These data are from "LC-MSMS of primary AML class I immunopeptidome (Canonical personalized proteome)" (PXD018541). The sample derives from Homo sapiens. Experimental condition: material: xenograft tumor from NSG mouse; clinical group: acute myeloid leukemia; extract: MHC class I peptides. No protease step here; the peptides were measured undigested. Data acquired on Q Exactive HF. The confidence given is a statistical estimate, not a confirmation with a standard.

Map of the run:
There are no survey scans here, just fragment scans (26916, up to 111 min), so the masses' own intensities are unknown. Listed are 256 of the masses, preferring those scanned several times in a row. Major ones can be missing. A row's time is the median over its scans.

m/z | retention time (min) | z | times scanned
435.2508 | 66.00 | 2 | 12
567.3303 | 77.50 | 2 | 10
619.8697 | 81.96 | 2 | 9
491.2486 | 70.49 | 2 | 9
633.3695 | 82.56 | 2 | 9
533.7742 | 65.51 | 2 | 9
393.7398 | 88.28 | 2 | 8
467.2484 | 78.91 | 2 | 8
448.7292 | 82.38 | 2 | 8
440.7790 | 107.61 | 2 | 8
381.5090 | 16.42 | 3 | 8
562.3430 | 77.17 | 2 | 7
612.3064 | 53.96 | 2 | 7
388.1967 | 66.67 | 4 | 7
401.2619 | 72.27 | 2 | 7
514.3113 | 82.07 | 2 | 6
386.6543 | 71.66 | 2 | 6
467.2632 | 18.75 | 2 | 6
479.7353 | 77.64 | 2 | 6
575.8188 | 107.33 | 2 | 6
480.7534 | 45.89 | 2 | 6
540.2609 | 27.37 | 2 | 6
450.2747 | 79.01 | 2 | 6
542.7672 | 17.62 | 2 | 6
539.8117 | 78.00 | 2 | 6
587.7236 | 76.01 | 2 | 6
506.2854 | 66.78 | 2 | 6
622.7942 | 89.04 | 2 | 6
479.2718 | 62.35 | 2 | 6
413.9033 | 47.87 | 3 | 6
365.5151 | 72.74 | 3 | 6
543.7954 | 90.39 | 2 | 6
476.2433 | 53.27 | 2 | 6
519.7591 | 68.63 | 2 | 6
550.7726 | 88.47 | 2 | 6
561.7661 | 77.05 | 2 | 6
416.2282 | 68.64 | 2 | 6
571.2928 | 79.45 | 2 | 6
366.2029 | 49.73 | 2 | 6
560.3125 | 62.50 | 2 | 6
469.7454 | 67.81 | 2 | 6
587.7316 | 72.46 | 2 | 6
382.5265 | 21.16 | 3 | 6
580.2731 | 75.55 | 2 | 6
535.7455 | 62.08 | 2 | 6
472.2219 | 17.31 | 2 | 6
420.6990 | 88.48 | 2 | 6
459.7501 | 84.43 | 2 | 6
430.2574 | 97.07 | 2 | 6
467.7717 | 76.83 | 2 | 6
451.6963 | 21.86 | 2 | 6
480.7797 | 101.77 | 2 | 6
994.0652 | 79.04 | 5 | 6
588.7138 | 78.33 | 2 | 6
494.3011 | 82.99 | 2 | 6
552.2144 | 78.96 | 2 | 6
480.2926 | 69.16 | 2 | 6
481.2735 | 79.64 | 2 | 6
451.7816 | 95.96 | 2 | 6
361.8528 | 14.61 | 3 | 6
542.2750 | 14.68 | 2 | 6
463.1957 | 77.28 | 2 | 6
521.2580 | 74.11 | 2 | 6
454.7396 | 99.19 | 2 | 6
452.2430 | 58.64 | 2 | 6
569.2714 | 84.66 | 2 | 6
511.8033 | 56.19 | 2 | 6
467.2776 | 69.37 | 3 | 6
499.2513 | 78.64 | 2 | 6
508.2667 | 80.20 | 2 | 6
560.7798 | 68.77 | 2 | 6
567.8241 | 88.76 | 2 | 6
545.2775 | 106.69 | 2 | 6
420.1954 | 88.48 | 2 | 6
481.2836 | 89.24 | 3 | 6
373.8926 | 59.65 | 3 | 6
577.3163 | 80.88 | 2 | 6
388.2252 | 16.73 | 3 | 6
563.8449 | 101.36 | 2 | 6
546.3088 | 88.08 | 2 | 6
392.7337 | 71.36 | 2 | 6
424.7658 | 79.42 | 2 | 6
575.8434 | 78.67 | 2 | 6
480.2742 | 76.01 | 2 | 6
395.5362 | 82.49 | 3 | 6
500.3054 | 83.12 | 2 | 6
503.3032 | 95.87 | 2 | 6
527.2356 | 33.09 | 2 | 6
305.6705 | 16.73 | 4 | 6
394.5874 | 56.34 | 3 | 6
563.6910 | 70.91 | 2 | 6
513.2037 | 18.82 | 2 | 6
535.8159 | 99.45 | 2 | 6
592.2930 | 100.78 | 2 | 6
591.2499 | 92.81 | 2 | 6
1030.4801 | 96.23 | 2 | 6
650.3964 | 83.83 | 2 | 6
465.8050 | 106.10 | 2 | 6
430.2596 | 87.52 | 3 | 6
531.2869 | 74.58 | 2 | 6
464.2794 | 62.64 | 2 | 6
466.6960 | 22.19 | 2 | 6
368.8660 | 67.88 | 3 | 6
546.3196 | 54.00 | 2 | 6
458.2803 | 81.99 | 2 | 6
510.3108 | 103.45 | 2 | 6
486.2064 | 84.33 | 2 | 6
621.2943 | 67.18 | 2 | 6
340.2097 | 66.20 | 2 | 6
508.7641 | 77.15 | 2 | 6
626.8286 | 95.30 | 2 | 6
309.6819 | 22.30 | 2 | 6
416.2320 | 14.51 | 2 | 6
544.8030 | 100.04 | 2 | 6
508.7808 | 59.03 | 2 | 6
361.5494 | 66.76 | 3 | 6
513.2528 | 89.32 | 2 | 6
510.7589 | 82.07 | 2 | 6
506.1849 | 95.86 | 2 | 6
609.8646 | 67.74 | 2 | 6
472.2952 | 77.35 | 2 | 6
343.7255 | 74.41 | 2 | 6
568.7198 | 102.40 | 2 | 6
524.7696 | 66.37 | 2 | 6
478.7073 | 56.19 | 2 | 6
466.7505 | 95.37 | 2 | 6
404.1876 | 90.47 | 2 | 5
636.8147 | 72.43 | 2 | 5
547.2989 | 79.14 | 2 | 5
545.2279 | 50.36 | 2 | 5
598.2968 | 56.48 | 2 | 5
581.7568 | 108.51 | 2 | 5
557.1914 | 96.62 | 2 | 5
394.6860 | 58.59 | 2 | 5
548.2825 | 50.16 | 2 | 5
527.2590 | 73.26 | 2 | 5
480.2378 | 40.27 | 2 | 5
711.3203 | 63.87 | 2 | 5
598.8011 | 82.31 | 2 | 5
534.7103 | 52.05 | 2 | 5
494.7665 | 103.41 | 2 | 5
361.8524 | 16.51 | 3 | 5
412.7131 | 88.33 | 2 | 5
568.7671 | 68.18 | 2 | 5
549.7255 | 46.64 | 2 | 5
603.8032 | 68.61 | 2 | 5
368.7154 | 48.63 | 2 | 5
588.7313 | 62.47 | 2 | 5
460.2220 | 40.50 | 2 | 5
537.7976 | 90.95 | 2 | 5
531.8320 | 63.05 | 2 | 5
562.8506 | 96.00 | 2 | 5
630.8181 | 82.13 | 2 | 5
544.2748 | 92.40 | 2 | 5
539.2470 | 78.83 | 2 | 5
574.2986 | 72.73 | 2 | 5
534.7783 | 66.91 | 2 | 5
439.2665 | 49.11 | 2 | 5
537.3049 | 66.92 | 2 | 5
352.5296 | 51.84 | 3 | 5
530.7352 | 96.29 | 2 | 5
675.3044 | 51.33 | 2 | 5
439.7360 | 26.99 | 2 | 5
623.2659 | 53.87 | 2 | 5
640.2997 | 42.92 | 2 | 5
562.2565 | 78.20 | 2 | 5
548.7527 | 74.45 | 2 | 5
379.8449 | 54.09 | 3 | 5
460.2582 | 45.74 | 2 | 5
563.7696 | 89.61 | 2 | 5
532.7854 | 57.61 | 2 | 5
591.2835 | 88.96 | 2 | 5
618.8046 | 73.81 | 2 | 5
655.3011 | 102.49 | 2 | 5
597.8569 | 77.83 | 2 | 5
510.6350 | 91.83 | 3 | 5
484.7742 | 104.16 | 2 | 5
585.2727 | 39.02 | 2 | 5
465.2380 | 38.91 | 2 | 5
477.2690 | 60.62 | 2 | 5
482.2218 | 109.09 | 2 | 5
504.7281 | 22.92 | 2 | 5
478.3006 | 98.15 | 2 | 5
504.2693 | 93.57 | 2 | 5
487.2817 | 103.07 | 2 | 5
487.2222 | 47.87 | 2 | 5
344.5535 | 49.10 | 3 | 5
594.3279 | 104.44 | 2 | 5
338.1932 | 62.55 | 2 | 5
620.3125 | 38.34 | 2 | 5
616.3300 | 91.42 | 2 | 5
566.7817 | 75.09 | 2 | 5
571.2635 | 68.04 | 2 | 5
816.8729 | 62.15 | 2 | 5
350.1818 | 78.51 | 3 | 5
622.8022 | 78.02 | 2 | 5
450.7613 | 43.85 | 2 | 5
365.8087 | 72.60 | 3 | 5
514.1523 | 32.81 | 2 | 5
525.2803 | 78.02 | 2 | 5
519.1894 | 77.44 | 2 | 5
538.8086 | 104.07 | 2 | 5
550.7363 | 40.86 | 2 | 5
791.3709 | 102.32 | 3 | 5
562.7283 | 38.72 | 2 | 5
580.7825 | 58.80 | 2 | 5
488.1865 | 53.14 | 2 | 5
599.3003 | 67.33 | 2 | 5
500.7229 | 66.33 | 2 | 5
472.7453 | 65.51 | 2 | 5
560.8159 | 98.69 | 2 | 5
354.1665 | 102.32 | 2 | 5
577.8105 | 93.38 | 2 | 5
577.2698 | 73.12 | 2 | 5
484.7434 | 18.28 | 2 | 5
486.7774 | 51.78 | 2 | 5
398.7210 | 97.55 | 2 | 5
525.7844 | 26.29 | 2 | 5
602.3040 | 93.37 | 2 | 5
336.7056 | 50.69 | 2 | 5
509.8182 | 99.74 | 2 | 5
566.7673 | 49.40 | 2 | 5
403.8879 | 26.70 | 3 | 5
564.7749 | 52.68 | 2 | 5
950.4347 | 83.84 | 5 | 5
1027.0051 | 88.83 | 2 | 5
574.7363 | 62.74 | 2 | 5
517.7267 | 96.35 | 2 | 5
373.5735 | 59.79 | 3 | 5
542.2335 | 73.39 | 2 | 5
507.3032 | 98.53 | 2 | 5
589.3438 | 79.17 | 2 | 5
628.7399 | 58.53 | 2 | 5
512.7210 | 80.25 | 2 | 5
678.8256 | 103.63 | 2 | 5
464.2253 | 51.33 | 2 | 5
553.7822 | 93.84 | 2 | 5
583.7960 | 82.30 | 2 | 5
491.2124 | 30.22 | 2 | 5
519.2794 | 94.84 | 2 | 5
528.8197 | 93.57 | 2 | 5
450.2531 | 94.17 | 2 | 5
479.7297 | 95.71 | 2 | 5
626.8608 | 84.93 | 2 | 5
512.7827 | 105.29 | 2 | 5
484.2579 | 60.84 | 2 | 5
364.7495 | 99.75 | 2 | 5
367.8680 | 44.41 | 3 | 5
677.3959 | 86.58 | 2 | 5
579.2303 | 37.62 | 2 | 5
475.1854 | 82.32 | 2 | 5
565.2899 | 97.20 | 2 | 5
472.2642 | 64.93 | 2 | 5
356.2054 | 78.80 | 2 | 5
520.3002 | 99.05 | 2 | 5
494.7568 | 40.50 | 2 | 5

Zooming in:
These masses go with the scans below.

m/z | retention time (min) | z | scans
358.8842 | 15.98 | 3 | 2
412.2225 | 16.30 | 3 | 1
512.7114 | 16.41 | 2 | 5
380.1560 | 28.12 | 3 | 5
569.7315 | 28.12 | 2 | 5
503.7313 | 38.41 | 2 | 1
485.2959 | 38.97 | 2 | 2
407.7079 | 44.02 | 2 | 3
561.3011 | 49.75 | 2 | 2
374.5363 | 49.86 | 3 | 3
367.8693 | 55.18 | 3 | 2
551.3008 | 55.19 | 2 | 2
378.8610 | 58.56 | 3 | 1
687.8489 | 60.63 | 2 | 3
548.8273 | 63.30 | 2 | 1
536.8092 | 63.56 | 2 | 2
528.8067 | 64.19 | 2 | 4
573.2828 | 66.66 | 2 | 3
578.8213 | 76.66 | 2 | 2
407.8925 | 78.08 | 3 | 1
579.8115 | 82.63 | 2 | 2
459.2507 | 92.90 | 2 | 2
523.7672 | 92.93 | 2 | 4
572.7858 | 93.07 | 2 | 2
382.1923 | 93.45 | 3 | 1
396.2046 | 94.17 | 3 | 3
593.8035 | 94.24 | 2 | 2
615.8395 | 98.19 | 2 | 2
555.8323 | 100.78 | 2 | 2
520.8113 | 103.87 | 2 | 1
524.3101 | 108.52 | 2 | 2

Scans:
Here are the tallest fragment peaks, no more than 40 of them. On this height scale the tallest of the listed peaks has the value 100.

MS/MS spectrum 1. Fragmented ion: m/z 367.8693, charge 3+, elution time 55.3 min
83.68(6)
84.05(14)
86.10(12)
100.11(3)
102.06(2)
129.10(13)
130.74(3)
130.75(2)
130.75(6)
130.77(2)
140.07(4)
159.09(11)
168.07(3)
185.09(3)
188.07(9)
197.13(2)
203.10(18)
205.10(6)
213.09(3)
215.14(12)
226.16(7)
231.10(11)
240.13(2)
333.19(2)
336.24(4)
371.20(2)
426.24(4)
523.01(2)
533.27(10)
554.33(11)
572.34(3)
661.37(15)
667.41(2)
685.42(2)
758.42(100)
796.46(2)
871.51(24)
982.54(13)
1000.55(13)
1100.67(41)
Annotation: 84.05 -> imm(E-18) | 86.10 -> imm(L/I) | 102.06 -> imm(E) | 159.09 -> imm(W) | 203.10 -> a2 | 205.10 -> y1 | 213.09 -> b2-18 | 226.16 -> int(PK) | 231.10 -> b2 | 333.19 -> y2 | 371.20 -> y6-17^2 | 426.24 -> int(PKAE) | 533.27 -> y4 | 554.33 -> int(PKAEK) | 661.37 -> y5 | 758.42 -> y6 | 871.51 -> y7 | 982.54 -> y8-18 | 1000.55 -> y8
Assignment: TELPKAEKW, probability 99%

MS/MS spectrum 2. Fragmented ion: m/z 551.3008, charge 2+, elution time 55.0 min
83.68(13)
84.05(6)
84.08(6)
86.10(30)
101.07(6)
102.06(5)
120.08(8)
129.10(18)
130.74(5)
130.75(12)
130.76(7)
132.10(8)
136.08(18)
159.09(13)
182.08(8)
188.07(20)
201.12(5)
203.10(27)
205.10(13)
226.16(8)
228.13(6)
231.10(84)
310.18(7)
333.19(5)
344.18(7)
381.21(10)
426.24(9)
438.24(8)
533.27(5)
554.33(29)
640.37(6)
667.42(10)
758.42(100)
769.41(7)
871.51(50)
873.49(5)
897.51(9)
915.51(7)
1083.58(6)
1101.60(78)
Same neutral mass as scan 1, in a different charge state and at about the same time. The peaks in common include scan 1's b2, y1, y2, y4, y6 and y7.
Annotation: 84.05 -> imm(E-18) | 84.08 -> imm(K-17) | 86.10 -> imm(L/I) | 102.06 -> imm(E) | 159.09 -> imm(W) | 203.10 -> a2 | 205.10 -> y1 | 226.16 -> int(PK) | 231.10 -> b2 | 333.19 -> y2 | 344.18 -> b3 | 426.24 -> int(PKAE) | 533.27 -> y4 | 554.33 -> int(PKAEK) | 640.37 -> b6 | 758.42 -> y6 | 769.41 -> b7 | 871.51 -> y7 | 897.51 -> b8 | 1101.60 -> prec
Assignment: TELPKAEKW, probability 99%

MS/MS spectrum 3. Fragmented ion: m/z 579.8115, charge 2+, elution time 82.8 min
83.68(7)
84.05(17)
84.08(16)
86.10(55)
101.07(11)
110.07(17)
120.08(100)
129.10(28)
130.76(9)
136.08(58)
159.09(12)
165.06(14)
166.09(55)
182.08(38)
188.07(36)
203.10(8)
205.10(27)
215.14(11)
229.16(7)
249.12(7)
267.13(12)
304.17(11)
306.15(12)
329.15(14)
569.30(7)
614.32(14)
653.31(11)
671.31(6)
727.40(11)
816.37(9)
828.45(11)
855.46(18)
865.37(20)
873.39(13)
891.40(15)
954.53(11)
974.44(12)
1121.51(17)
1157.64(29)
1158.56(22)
Annotation: 84.05 -> imm(E-18) | 84.08 -> imm(K-17) | 86.10 -> imm(L/I) | 101.07 -> imm(Q) | 159.09 -> imm(W) | 205.10 -> y1 | 249.12 -> b4-18^2 | 304.17 -> y2 | 614.32 -> b5 | 727.40 -> b6 | 855.46 -> b7 | 954.53 -> b8
Assignment: KEEQVIQVW, probability 99%

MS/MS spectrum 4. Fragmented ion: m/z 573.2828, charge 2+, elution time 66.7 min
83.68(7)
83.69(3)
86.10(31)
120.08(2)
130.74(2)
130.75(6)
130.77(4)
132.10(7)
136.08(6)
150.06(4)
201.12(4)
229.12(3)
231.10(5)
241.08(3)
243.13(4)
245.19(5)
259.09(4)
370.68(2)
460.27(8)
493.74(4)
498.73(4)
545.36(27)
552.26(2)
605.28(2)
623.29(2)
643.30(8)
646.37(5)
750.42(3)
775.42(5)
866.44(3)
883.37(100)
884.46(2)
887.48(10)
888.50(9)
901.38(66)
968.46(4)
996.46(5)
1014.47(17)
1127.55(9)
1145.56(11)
Annotation: 86.10 -> imm(L/I) | 132.10 -> y1 | 136.08 -> imm(Y) | 201.12 -> int(DL-28) | 229.12 -> int(DL) | 231.10 -> a2 | 241.08 -> b2-18 | 245.19 -> y2 | 259.09 -> b2 | 498.73 -> b8-18^2 | 552.26 -> b4 | 605.28 -> b5-18 | 623.29 -> b5 | 750.42 -> y6 | 883.37 -> b7-18 | 887.48 -> y7 | 901.38 -> b7 | 996.46 -> b8-18 | 1014.47 -> b8 | 1145.56 -> prec
Assignment: EEHRAYDLL, probability 99%

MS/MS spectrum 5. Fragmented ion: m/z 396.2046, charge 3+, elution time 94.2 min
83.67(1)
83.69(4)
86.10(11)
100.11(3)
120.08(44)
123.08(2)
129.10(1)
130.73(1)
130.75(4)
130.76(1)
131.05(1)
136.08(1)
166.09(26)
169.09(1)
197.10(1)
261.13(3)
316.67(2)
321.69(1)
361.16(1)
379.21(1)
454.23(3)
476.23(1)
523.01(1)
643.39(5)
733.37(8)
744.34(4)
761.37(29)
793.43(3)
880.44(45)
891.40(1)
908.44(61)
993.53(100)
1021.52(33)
Annotation: 86.10 -> imm(L/I) | 120.08 -> imm(F) | 166.09 -> y1 | 197.10 -> b2-17 | 316.67 -> b5^2 | 476.23 -> b4 | 733.37 -> a6 | 744.34 -> b6-17 | 761.37 -> b6 | 880.44 -> a7 | 908.44 -> b7 | 993.53 -> a8 | 1021.52 -> b8
Assignment: GRFDREFLF, probability 99%

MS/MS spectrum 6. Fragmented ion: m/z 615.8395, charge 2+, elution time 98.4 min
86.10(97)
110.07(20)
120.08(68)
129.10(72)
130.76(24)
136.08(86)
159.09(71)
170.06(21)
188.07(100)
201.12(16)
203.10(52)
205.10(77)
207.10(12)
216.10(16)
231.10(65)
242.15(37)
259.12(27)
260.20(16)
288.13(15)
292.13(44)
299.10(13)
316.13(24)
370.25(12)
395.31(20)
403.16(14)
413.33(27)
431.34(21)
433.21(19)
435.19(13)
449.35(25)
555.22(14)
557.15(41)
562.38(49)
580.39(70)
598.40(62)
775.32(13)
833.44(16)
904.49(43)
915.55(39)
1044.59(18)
Annotation: 86.10 -> imm(L/I) | 159.09 -> imm(W) | 260.20 -> y2 | 288.13 -> a2 | 316.13 -> b2 | 370.25 -> y3-18 | 915.55 -> y8 | 1044.59 -> y9
Assignment: WEAETIIQKI, probability 90%

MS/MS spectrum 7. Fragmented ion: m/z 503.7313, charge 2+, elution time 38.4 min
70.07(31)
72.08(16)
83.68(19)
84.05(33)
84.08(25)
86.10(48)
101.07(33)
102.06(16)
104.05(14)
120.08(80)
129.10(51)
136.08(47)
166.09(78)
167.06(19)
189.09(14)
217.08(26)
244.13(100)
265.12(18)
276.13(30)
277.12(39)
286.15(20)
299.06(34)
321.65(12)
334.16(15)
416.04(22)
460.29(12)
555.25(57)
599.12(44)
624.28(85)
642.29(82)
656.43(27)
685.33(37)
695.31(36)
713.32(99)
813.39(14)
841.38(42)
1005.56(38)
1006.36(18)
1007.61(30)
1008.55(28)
Annotation: 70.07 -> imm(P) | 84.05 -> imm(E-18) | 101.07 -> imm(Q) | 102.06 -> imm(E) | 120.08 -> imm(F) | 166.09 -> y1 | 276.13 -> y2-18 | 277.12 -> y2-17 | 286.15 -> b2 | 321.65 -> b6^2 | 555.25 -> b5 | 624.28 -> b6-18 | 642.29 -> b6 | 685.33 -> a7 | 695.31 -> b7-18 | 713.32 -> b7 | 813.39 -> a8 | 841.38 -> b8
Assignment: REPGDSAQF, probability 99%

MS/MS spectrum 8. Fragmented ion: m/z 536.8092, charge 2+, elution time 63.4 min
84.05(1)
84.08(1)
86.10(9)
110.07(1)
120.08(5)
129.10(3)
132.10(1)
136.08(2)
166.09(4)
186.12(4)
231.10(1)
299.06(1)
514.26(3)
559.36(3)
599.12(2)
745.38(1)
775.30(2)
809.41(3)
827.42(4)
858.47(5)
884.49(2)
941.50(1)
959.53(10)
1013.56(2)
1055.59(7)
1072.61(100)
Annotation: 84.05 -> imm(E-18) | 86.10 -> imm(L/I) | 132.10 -> y1 | 514.26 -> b4 | 559.36 -> y5 | 884.49 -> b7 | 1072.61 -> prec
Assignment: RELDTLRGI, probability 90%

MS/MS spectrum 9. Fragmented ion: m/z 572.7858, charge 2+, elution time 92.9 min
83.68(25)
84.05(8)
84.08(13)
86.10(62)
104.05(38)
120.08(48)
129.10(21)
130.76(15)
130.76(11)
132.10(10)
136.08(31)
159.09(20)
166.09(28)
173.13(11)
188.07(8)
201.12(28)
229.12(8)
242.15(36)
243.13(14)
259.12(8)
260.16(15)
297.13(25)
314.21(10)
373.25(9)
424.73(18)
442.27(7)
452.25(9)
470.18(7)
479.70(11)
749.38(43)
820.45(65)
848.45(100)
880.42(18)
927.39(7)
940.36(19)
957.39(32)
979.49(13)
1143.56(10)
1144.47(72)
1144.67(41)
Annotation: 84.08 -> imm(K-17) | 104.05 -> imm(M) | 120.08 -> imm(F) | 166.09 -> y1 | 297.13 -> y2 | 424.73 -> b7^2 | 749.38 -> b6 | 820.45 -> a7 | 848.45 -> b7 | 979.49 -> b8
Assignment: KRFDMAVMF, probability 90%

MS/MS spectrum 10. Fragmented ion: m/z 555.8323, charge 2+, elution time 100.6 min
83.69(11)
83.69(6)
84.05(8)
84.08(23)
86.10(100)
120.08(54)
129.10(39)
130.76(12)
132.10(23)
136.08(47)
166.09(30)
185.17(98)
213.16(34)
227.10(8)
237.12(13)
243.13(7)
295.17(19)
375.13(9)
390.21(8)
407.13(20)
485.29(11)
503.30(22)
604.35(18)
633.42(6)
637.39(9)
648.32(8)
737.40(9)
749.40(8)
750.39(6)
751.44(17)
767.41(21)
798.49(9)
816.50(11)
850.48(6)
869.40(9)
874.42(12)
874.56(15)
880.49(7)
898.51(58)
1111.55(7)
Annotation: 84.08 -> imm(K-17) | 86.10 -> imm(L/I) | 120.08 -> imm(F) | 132.10 -> y1 | 136.08 -> imm(Y) | 185.17 -> a2 | 213.16 -> b2 | 295.17 -> y2 | 390.21 -> int(FNK) | 503.30 -> int(LFNK) | 637.39 -> y5 | 751.44 -> y6 | 798.49 -> b7-18 | 816.50 -> b7 | 880.49 -> y7-18 | 898.51 -> y7
Assignment: VLFNKLTYL, probability 99%

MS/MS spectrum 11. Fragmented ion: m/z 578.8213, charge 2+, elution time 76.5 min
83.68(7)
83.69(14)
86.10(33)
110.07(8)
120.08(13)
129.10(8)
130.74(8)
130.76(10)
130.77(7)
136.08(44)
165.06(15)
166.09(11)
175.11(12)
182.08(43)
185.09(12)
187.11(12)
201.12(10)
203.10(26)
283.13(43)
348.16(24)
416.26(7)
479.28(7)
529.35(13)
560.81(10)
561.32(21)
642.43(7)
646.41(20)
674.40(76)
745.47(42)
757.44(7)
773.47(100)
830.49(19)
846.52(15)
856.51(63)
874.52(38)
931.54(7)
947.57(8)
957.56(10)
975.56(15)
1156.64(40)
Annotation: 86.10 -> imm(L/I) | 136.08 -> imm(Y) | 175.11 -> int(TT-28) | 182.08 -> y1 | 185.09 -> int(TT-18) | 201.12 -> int(VT) | 203.10 -> int(TT) | 283.13 -> y2 | 479.28 -> b8-18^2 | 561.32 -> b4 | 646.41 -> a5 | 674.40 -> b5 | 745.47 -> a6 | 773.47 -> b6 | 846.52 -> a7 | 856.51 -> b7-18 | 874.52 -> b7 | 947.57 -> a8 | 957.56 -> b8-18 | 975.56 -> b8 | 1156.64 -> prec
Assignment: QRIYLVTTY, probability 99%

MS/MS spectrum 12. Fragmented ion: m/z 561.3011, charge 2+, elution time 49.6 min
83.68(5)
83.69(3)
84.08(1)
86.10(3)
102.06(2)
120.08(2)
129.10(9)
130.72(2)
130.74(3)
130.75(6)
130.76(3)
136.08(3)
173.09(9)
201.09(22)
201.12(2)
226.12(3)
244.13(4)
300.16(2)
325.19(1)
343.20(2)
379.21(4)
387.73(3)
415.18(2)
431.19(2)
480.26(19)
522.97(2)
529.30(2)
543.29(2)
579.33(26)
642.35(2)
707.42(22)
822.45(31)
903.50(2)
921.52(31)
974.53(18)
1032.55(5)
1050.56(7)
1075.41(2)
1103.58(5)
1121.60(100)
Annotation: 84.08 -> imm(K-17) | 102.06 -> imm(E) | 120.08 -> imm(F) | 173.09 -> a2 | 201.09 -> b2 | 201.12 -> int(VT) | 244.13 -> int(DK) | 300.16 -> b3 | 343.20 -> int(VDK) | 379.21 -> y3 | 415.18 -> b4 | 480.26 -> y4 | 579.33 -> y5 | 642.35 -> b6 | 707.42 -> y6 | 822.45 -> y7 | 921.52 -> y8 | 1032.55 -> y9-18 | 1050.56 -> y9 | 1121.60 -> prec
Assignment: AEVDKVTGRF, probability 99%

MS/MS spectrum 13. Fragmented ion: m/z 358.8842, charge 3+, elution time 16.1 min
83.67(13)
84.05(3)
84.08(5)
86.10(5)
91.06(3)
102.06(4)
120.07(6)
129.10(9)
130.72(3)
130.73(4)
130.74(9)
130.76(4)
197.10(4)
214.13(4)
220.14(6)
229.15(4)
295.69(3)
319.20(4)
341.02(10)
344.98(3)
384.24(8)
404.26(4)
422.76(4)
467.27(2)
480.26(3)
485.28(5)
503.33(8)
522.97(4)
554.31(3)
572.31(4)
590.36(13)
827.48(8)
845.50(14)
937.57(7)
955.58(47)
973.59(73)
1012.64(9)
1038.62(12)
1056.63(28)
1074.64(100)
Annotation: 84.08 -> imm(K-17) | 86.10 -> imm(L/I) | 102.06 -> y1-18 | 120.07 -> y1 | 197.10 -> b2-17 | 214.13 -> b2 | 295.69 -> y5^2 | 384.24 -> b4 | 404.26 -> y3 | 467.27 -> b5-18 | 485.28 -> b5 | 503.33 -> y4 | 554.31 -> b6-18 | 572.31 -> b6 | 590.36 -> y5 | 827.48 -> b8 | 937.57 -> b9-18 | 955.58 -> b9 | 1074.64 -> prec
Assignment: GRLGTSVRKT, probability 99%

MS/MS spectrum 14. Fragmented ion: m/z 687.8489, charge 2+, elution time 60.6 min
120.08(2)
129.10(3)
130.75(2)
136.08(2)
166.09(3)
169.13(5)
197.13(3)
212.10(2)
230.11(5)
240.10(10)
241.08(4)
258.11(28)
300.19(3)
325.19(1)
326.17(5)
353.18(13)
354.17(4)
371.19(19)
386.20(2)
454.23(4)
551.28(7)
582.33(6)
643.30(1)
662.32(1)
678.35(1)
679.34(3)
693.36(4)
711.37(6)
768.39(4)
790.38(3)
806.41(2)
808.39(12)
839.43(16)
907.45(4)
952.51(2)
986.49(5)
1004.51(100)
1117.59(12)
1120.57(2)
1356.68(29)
Annotation: 120.08 -> imm(F) | 166.09 -> y1 | 169.13 -> int(PV-28) | 197.13 -> int(PV) | 230.11 -> a2 | 240.10 -> b2-18 | 241.08 -> b2-17 | 258.11 -> b2 | 326.17 -> int(PVE) | 353.18 -> b3-18 | 354.17 -> b3-17 | 371.19 -> b3 | 386.20 -> int(EQK) | 454.23 -> y8^2 | 551.28 -> y5 | 582.33 -> int(PVEQK) | 662.32 -> y6-17 | 678.35 -> b6-18 | 679.34 -> y6 | 711.37 -> int(PVEQKE) | 790.38 -> y7-18 | 806.41 -> b7-18 | 808.39 -> y7 | 907.45 -> y8 | 952.51 -> b8 | 986.49 -> y9-18 | 1004.51 -> y9 | 1117.59 -> y10 | 1120.57 -> b10-18
Assignment: QEIPVEQKEGAF, probability 99%

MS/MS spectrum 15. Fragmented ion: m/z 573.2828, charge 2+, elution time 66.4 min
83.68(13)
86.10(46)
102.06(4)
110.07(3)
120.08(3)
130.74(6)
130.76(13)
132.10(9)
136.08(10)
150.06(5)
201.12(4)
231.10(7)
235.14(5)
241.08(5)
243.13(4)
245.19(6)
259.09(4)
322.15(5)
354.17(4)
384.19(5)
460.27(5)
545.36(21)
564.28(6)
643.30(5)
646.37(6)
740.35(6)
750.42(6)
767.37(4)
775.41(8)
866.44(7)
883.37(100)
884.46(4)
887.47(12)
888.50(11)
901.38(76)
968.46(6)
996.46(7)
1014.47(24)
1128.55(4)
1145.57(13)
The same precursor as scan 4 and at about the same time. The peaks in common include scan 4's b2, b7, b8, y1, y2, y6 and y7.
Annotation: 86.10 -> imm(L/I) | 102.06 -> a1 | 110.07 -> imm(H) | 132.10 -> y1 | 136.08 -> imm(Y) | 231.10 -> a2 | 241.08 -> b2-18 | 245.19 -> y2 | 259.09 -> b2 | 564.28 -> prec-18^2 | 750.42 -> y6 | 883.37 -> b7-18 | 887.47 -> y7 | 901.38 -> b7 | 996.46 -> b8-18 | 1014.47 -> b8 | 1145.57 -> prec
Assignment: EEHRAYDLL, probability 99%

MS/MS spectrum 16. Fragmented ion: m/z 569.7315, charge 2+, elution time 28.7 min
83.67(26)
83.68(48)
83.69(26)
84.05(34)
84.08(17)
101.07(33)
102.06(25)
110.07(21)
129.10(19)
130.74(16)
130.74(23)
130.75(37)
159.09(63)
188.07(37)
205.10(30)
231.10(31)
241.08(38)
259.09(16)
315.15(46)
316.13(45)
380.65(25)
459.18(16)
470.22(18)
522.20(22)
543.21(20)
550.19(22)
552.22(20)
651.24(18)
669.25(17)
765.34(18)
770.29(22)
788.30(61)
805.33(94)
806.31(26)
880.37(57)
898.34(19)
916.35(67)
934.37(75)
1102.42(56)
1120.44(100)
Annotation: 84.05 -> imm(E-18) | 101.07 -> imm(Q) | 102.06 -> a1 | 110.07 -> imm(H) | 159.09 -> imm(W) | 205.10 -> y1 | 231.10 -> a2 | 241.08 -> b2-18 | 259.09 -> b2 | 315.15 -> y2-18 | 316.13 -> y2-17 | 470.22 -> y3 | 550.19 -> b5-18 | 651.24 -> b6-18 | 669.25 -> b6 | 765.34 -> y6 | 788.30 -> b7-18 | 806.31 -> b7 | 880.37 -> y7 | 916.35 -> b8-18 | 934.37 -> b8
Assignment: EEDGHTHQW, probability 99%

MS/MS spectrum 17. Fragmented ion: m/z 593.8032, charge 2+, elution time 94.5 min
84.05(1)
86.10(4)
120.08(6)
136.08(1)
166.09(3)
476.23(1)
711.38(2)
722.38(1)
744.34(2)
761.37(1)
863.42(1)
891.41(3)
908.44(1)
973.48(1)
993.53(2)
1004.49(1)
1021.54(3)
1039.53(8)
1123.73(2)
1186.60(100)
The same neutral mass as scan 5, in a different charge state and at about the same time. The peaks in common include that scan's b4, b6, b7 and y1.
Annotation: 84.05 -> imm(E-18) | 86.10 -> imm(L/I) | 120.08 -> imm(F) | 166.09 -> y1 | 476.23 -> b4 | 711.38 -> y5 | 744.34 -> b6-17 | 761.37 -> b6 | 891.41 -> b7-17 | 908.44 -> b7 | 973.48 -> y7 | 1004.49 -> b8-17 | 1186.60 -> prec
Assignment: GRFDREFLF, probability 99%

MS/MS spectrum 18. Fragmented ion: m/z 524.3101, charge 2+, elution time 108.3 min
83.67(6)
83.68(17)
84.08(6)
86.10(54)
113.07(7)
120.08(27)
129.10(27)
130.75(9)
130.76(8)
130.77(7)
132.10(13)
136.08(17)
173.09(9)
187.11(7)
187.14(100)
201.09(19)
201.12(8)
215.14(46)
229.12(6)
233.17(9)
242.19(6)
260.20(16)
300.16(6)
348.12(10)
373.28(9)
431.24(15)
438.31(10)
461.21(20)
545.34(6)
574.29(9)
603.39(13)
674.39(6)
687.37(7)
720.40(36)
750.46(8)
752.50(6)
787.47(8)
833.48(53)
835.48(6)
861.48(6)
Annotation: 84.08 -> imm(K-17) | 86.10 -> imm(L/I) | 132.10 -> y1 | 187.14 -> a2 | 201.12 -> int(LS) | 215.14 -> b2 | 242.19 -> y2-18 | 260.20 -> y2 | 348.12 -> int(SME) | 373.28 -> y3 | 461.21 -> int(LSME) | 720.40 -> y6 | 833.48 -> y7
Assignment: TLLSMEIKL, probability 99%

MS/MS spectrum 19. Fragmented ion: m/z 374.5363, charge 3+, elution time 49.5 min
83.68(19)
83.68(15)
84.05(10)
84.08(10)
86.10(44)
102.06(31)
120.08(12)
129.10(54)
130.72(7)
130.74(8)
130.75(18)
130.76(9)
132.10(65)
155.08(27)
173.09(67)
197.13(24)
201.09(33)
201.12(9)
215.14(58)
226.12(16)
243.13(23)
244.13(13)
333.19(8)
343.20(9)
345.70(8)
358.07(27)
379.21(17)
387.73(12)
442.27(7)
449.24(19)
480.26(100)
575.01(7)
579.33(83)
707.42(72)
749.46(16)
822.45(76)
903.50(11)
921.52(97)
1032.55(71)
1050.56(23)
The same neutral mass as scan 12, in a different charge state and at about the same time. The peaks in common include that scan's b2, y3, y4, y5, y6, y7, y8 and y9.
Annotation: 84.05 -> imm(E-18) | 84.08 -> imm(K-17) | 102.06 -> imm(E) | 120.08 -> imm(F) | 173.09 -> a2 | 201.09 -> b2 | 201.12 -> int(VT) | 244.13 -> int(DK) | 343.20 -> int(VDK) | 345.70 -> y6-17^2 | 379.21 -> y3 | 442.27 -> int(VDKV) | 480.26 -> y4 | 579.33 -> y5 | 707.42 -> y6 | 822.45 -> y7 | 903.50 -> y8-18 | 921.52 -> y8 | 1032.55 -> y9-18 | 1050.56 -> y9
Assignment: AEVDKVTGRF, probability 99%

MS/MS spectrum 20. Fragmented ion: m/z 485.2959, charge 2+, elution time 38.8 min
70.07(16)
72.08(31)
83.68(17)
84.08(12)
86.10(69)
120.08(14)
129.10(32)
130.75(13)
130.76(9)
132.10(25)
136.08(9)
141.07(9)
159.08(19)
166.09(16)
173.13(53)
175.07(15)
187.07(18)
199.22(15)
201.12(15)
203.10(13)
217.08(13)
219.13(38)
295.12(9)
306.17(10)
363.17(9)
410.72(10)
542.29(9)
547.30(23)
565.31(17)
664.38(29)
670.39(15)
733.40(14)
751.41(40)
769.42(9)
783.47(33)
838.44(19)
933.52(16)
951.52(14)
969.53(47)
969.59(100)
Annotation: nothing assigned
Assignment: unidentified
Seems to contain ions of: GEIKHVSSL [z=2] - 132.10 -> y1 | 187.07 -> b2 | 219.13 -> y2 | 306.17 -> y3 | 542.29 -> y5 | 565.31 -> b5 | 664.38 -> b6 | 670.39 -> y6 | 751.41 -> b7 | 783.47 -> y7 | 838.44 -> b8

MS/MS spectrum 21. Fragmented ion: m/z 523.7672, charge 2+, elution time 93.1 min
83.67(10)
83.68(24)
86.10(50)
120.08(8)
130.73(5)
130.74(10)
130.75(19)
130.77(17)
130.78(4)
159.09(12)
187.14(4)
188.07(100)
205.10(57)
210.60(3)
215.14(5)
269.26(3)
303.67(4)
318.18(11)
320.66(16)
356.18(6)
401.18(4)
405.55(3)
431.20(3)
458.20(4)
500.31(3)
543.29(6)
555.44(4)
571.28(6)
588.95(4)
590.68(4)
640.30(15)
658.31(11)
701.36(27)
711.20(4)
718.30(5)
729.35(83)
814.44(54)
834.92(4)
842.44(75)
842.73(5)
Annotation: 86.10 -> imm(L/I) | 159.09 -> imm(W) | 205.10 -> y1 | 318.18 -> y2 | 320.66 -> b6-18^2 | 356.18 -> b7-18^2 | 401.18 -> b3 | 458.20 -> b4 | 543.29 -> a5 | 571.28 -> b5 | 640.30 -> b6-18 | 658.31 -> b6 | 701.36 -> a7 | 729.35 -> b7 | 814.44 -> a8 | 842.44 -> b8
Assignment: RDEGISALW, probability 99%

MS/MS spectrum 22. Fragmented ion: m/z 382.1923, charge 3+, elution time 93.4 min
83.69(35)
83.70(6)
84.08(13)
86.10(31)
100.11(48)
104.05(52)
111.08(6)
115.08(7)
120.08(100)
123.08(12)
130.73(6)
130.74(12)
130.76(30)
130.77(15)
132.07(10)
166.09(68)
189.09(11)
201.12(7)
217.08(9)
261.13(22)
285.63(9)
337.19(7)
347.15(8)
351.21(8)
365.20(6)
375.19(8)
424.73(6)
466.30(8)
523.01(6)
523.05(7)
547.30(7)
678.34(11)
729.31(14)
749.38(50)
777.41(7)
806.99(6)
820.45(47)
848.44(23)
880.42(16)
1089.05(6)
Same neutral mass as scan 9, in a different charge state. Shared peaks include that scan's b6, b7, b7^2 and y1.
Annotation: 84.08 -> imm(K-17) | 104.05 -> imm(M) | 120.08 -> imm(F) | 166.09 -> y1 | 375.19 -> b6^2 | 424.73 -> b7^2 | 547.30 -> b4 | 678.34 -> b5 | 749.38 -> b6 | 820.45 -> a7 | 848.44 -> b7
Assignment: KRFDMAVMF, probability 99%

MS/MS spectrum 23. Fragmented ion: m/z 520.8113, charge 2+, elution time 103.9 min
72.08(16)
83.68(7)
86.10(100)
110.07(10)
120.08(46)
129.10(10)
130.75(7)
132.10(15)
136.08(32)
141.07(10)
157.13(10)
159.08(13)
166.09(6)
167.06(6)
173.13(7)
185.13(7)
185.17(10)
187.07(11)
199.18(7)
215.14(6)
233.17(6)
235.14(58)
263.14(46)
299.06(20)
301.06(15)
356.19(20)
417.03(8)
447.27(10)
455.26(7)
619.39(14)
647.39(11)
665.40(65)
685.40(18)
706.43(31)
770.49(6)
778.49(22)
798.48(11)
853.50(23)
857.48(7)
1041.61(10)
Annotation: 72.08 -> imm(V) | 86.10 -> imm(L/I) | 110.07 -> imm(H) | 132.10 -> y1 | 136.08 -> imm(Y) | 235.14 -> a2 | 263.14 -> b2 | 356.19 -> y3 | 447.27 -> int(PLVH) | 455.26 -> y4 | 647.39 -> y6-18 | 665.40 -> y6 | 778.49 -> y7
Assignment: YVLPLVHSL, probability 99%

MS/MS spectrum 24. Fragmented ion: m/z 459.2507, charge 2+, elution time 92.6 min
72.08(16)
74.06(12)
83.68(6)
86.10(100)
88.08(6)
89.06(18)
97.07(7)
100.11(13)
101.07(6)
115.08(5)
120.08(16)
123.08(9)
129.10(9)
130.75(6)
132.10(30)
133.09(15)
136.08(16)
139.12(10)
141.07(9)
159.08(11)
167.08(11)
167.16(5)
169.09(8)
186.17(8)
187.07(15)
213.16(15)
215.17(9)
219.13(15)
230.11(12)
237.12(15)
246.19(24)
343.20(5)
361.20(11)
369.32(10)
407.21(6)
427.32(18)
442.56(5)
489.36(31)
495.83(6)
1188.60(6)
Annotation: 74.06 -> imm(T) | 86.10 -> imm(L/I) | 101.07 -> imm(Q) | 132.10 -> y1 | 159.08 -> a2 | 187.07 -> b2 | 343.20 -> int(LTQ)
Assignment: GESGLTQLL, probability 40%; or another sequence or form, probability 60%

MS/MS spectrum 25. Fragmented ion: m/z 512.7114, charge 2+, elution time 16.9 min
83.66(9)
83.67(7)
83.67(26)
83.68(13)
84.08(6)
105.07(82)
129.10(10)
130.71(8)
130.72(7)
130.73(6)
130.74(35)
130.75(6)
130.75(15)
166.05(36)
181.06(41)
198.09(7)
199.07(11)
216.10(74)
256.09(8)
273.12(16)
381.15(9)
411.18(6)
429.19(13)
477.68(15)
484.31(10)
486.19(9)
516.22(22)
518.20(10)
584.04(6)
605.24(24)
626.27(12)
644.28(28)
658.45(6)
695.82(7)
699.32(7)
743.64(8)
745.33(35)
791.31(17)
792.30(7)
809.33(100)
Annotation: 166.05 -> y1 | 198.09 -> b2-18 | 199.07 -> b2-17 | 216.10 -> b2 | 256.09 -> b3-17 | 273.12 -> b3 | 381.15 -> y3 | 429.19 -> int(GFSH) | 518.20 -> y4 | 605.24 -> y5 | 626.27 -> b6-18 | 644.28 -> b6 | 745.33 -> y7-64 | 791.31 -> y7-18 | 792.30 -> y7-17 | 809.33 -> y7
Assignment: SQGFSHSQM[Oxidation], probability 99%

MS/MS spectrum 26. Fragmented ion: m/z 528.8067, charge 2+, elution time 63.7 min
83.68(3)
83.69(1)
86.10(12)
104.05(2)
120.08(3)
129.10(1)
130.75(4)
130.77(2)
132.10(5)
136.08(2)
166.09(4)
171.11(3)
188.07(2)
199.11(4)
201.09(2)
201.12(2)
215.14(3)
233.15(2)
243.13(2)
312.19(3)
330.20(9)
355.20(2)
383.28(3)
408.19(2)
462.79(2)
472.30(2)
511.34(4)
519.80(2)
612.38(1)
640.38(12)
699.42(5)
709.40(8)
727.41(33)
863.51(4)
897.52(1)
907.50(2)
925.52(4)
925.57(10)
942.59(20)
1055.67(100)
Annotation: 86.10 -> imm(L/I) | 132.10 -> y1 | 215.14 -> y2-18 | 233.15 -> y2 | 312.19 -> y3-18 | 330.20 -> y3 | 355.20 -> b6-18^2 | 383.28 -> b3 | 511.34 -> b4 | 519.80 -> prec-18^2 | 612.38 -> a5 | 640.38 -> b5 | 699.42 -> a6 | 709.40 -> b6-18 | 727.41 -> b6 | 897.52 -> a8 | 907.50 -> b8-18 | 925.52 -> b8
Assignment: RLIQESPTL, probability 99%

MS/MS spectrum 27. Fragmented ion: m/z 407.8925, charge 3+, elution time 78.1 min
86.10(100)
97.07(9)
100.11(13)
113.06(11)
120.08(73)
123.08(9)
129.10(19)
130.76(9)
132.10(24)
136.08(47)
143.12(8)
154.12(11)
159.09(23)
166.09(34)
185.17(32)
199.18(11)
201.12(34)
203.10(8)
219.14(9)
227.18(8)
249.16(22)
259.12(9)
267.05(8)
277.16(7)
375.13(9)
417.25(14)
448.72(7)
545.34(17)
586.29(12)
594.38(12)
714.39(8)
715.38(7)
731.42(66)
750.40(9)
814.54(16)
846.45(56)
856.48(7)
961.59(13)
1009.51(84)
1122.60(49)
Annotation: 86.10 -> imm(L/I) | 132.10 -> y1 | 136.08 -> imm(Y) | 159.09 -> imm(W) | 185.17 -> a2 | 249.16 -> int(LY-28) | 277.16 -> int(LY) | 417.25 -> y3 | 545.34 -> y4 | 714.39 -> y5-17 | 731.42 -> y5 | 846.45 -> y6 | 1009.51 -> y7 | 1122.60 -> y8
Assignment: VLYDWKERL, probability 99%

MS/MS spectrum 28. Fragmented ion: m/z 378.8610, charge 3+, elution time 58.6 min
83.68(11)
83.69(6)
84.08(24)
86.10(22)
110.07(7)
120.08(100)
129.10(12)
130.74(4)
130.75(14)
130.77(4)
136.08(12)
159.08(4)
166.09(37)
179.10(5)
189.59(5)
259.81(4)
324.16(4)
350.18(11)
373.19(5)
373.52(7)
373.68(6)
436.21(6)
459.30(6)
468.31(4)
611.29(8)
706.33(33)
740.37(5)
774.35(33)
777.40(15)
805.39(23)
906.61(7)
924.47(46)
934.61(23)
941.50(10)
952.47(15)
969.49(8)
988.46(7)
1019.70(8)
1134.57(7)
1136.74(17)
Annotation: 84.08 -> imm(K-17) | 110.07 -> imm(H) | 120.08 -> imm(F) | 166.09 -> y1 | 189.59 -> b3-17^2 | 373.19 -> prec-17^3 | 373.52 -> prec-17^3 iso1 | 706.33 -> b6-17 | 740.37 -> y6 | 805.39 -> b7-17 | 941.50 -> a8 | 952.47 -> b8-17 | 969.49 -> b8 | 988.46 -> y8-18 | 1134.57 -> prec
Assignment: KEHGDRVFF, probability 90%

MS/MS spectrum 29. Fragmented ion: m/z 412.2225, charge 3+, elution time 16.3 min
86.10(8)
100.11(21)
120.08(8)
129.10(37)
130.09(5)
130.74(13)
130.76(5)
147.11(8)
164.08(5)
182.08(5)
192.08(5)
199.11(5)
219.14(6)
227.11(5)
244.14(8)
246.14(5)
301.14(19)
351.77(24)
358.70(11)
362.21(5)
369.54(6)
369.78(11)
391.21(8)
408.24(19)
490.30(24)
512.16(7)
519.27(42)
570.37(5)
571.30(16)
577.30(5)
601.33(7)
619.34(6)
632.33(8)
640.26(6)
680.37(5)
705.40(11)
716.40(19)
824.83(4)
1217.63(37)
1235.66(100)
Annotation: 120.08 -> imm(F) | 129.10 -> y1-18 | 130.09 -> y1-17 | 147.11 -> y1 | 227.11 -> b2-17 | 244.14 -> b2 | 358.70 -> y6^2 | 391.21 -> b3 | 490.30 -> y4 | 519.27 -> b4 | 601.33 -> y5-18 | 619.34 -> y5 | 716.40 -> y6
Assignment: SRFQPENTKK, probability 99%

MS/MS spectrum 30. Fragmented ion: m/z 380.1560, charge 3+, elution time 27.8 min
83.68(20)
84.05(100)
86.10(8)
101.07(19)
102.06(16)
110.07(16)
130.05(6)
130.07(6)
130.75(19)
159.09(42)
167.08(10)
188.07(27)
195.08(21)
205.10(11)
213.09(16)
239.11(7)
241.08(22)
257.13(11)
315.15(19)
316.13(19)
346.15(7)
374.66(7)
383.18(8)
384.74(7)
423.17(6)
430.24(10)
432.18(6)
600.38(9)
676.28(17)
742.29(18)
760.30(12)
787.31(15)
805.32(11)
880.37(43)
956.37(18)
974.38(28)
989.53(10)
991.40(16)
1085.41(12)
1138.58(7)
Annotation: 84.05 -> imm(E-18) | 101.07 -> imm(Q) | 102.06 -> a1 | 110.07 -> imm(H) | 159.09 -> imm(W) | 205.10 -> y1 | 241.08 -> b2-18 | 315.15 -> y2-18 | 316.13 -> y2-17 | 346.15 -> y5-17^2 | 374.66 -> y6-17^2 | 383.18 -> y6^2 | 432.18 -> y7-17^2 | 880.37 -> y7 | 991.40 -> y8-18
Assignment: EEDGHTHQW, probability 90%

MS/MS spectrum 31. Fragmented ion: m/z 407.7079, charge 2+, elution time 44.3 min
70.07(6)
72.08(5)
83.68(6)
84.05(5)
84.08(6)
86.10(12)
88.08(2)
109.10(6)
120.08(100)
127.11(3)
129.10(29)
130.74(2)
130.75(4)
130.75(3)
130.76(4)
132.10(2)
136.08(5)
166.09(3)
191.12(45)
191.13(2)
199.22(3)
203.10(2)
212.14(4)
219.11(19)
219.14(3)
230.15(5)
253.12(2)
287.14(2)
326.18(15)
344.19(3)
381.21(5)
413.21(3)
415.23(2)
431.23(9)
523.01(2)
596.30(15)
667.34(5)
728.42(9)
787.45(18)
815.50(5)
Annotation: 84.08 -> imm(K-17) | 120.08 -> imm(F) | 166.09 -> y1 | 191.12 -> a2 | 212.14 -> int(TK-18) | 219.11 -> b2 | 230.15 -> int(TK) | 253.12 -> y2 | 287.14 -> int(AGGT) | 344.19 -> int(GGTK) | 381.21 -> y3 | 596.30 -> y6 | 667.34 -> y7
Assignment: FAGGTKSF, probability 99%

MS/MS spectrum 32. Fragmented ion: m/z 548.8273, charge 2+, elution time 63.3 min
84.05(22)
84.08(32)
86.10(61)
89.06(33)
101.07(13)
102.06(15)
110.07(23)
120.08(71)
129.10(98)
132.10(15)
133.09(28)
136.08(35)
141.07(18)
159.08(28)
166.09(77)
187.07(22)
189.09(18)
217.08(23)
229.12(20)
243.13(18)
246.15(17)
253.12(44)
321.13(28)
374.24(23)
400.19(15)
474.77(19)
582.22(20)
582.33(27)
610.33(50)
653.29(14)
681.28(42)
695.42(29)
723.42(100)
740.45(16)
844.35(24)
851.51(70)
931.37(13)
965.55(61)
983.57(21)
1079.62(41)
Annotation: 84.05 -> imm(E-18) | 84.08 -> imm(K-17) | 86.10 -> imm(L/I) | 102.06 -> imm(E) | 132.10 -> y1 | 229.12 -> y2-17 | 246.15 -> y2 | 374.24 -> y3 | 400.19 -> b3 | 474.77 -> b8-17^2 | 582.33 -> a5 | 610.33 -> b5 | 695.42 -> a6 | 723.42 -> b6 | 851.51 -> b7 | 965.55 -> b8
Assignment: RENPIIKNL, probability 90%
Probable co-eluting peptide: GEEEHVYSF [z=2] - 166.09 -> y1 | 187.07 -> b2 | 253.12 -> y2 | 582.22 -> b5 | 681.28 -> b6 | 844.35 -> b7 | 931.37 -> b8

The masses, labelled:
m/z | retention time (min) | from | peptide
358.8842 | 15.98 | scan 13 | GRLGTSVRKT
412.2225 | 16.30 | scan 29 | SRFQPENTKK
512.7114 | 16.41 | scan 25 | SQGFSHSQM[Oxidation]
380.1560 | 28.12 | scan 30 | EEDGHTHQW
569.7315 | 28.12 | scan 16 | EEDGHTHQW
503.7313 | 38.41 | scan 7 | REPGDSAQF
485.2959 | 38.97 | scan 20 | no label
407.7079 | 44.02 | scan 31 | FAGGTKSF
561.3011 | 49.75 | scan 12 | AEVDKVTGRF
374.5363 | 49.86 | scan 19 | AEVDKVTGRF
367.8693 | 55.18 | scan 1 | TELPKAEKW
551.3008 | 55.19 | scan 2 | TELPKAEKW
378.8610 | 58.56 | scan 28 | KEHGDRVFF
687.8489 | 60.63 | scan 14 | QEIPVEQKEGAF
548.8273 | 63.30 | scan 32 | RENPIIKNL
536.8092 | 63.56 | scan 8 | RELDTLRGI
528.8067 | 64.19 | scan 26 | RLIQESPTL
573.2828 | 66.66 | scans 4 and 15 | EEHRAYDLL
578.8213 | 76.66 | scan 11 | QRIYLVTTY
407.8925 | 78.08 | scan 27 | VLYDWKERL
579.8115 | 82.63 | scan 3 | KEEQVIQVW
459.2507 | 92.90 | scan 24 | GESGLTQLL (only a guess)
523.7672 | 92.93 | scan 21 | RDEGISALW
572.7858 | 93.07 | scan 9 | KRFDMAVMF
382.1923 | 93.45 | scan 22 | KRFDMAVMF
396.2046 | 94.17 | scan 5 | GRFDREFLF
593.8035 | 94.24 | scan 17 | GRFDREFLF
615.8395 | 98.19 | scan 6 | WEAETIIQKI
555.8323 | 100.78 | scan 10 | VLFNKLTYL
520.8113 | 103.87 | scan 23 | YVLPLVHSL
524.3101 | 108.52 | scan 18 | TLLSMEIKL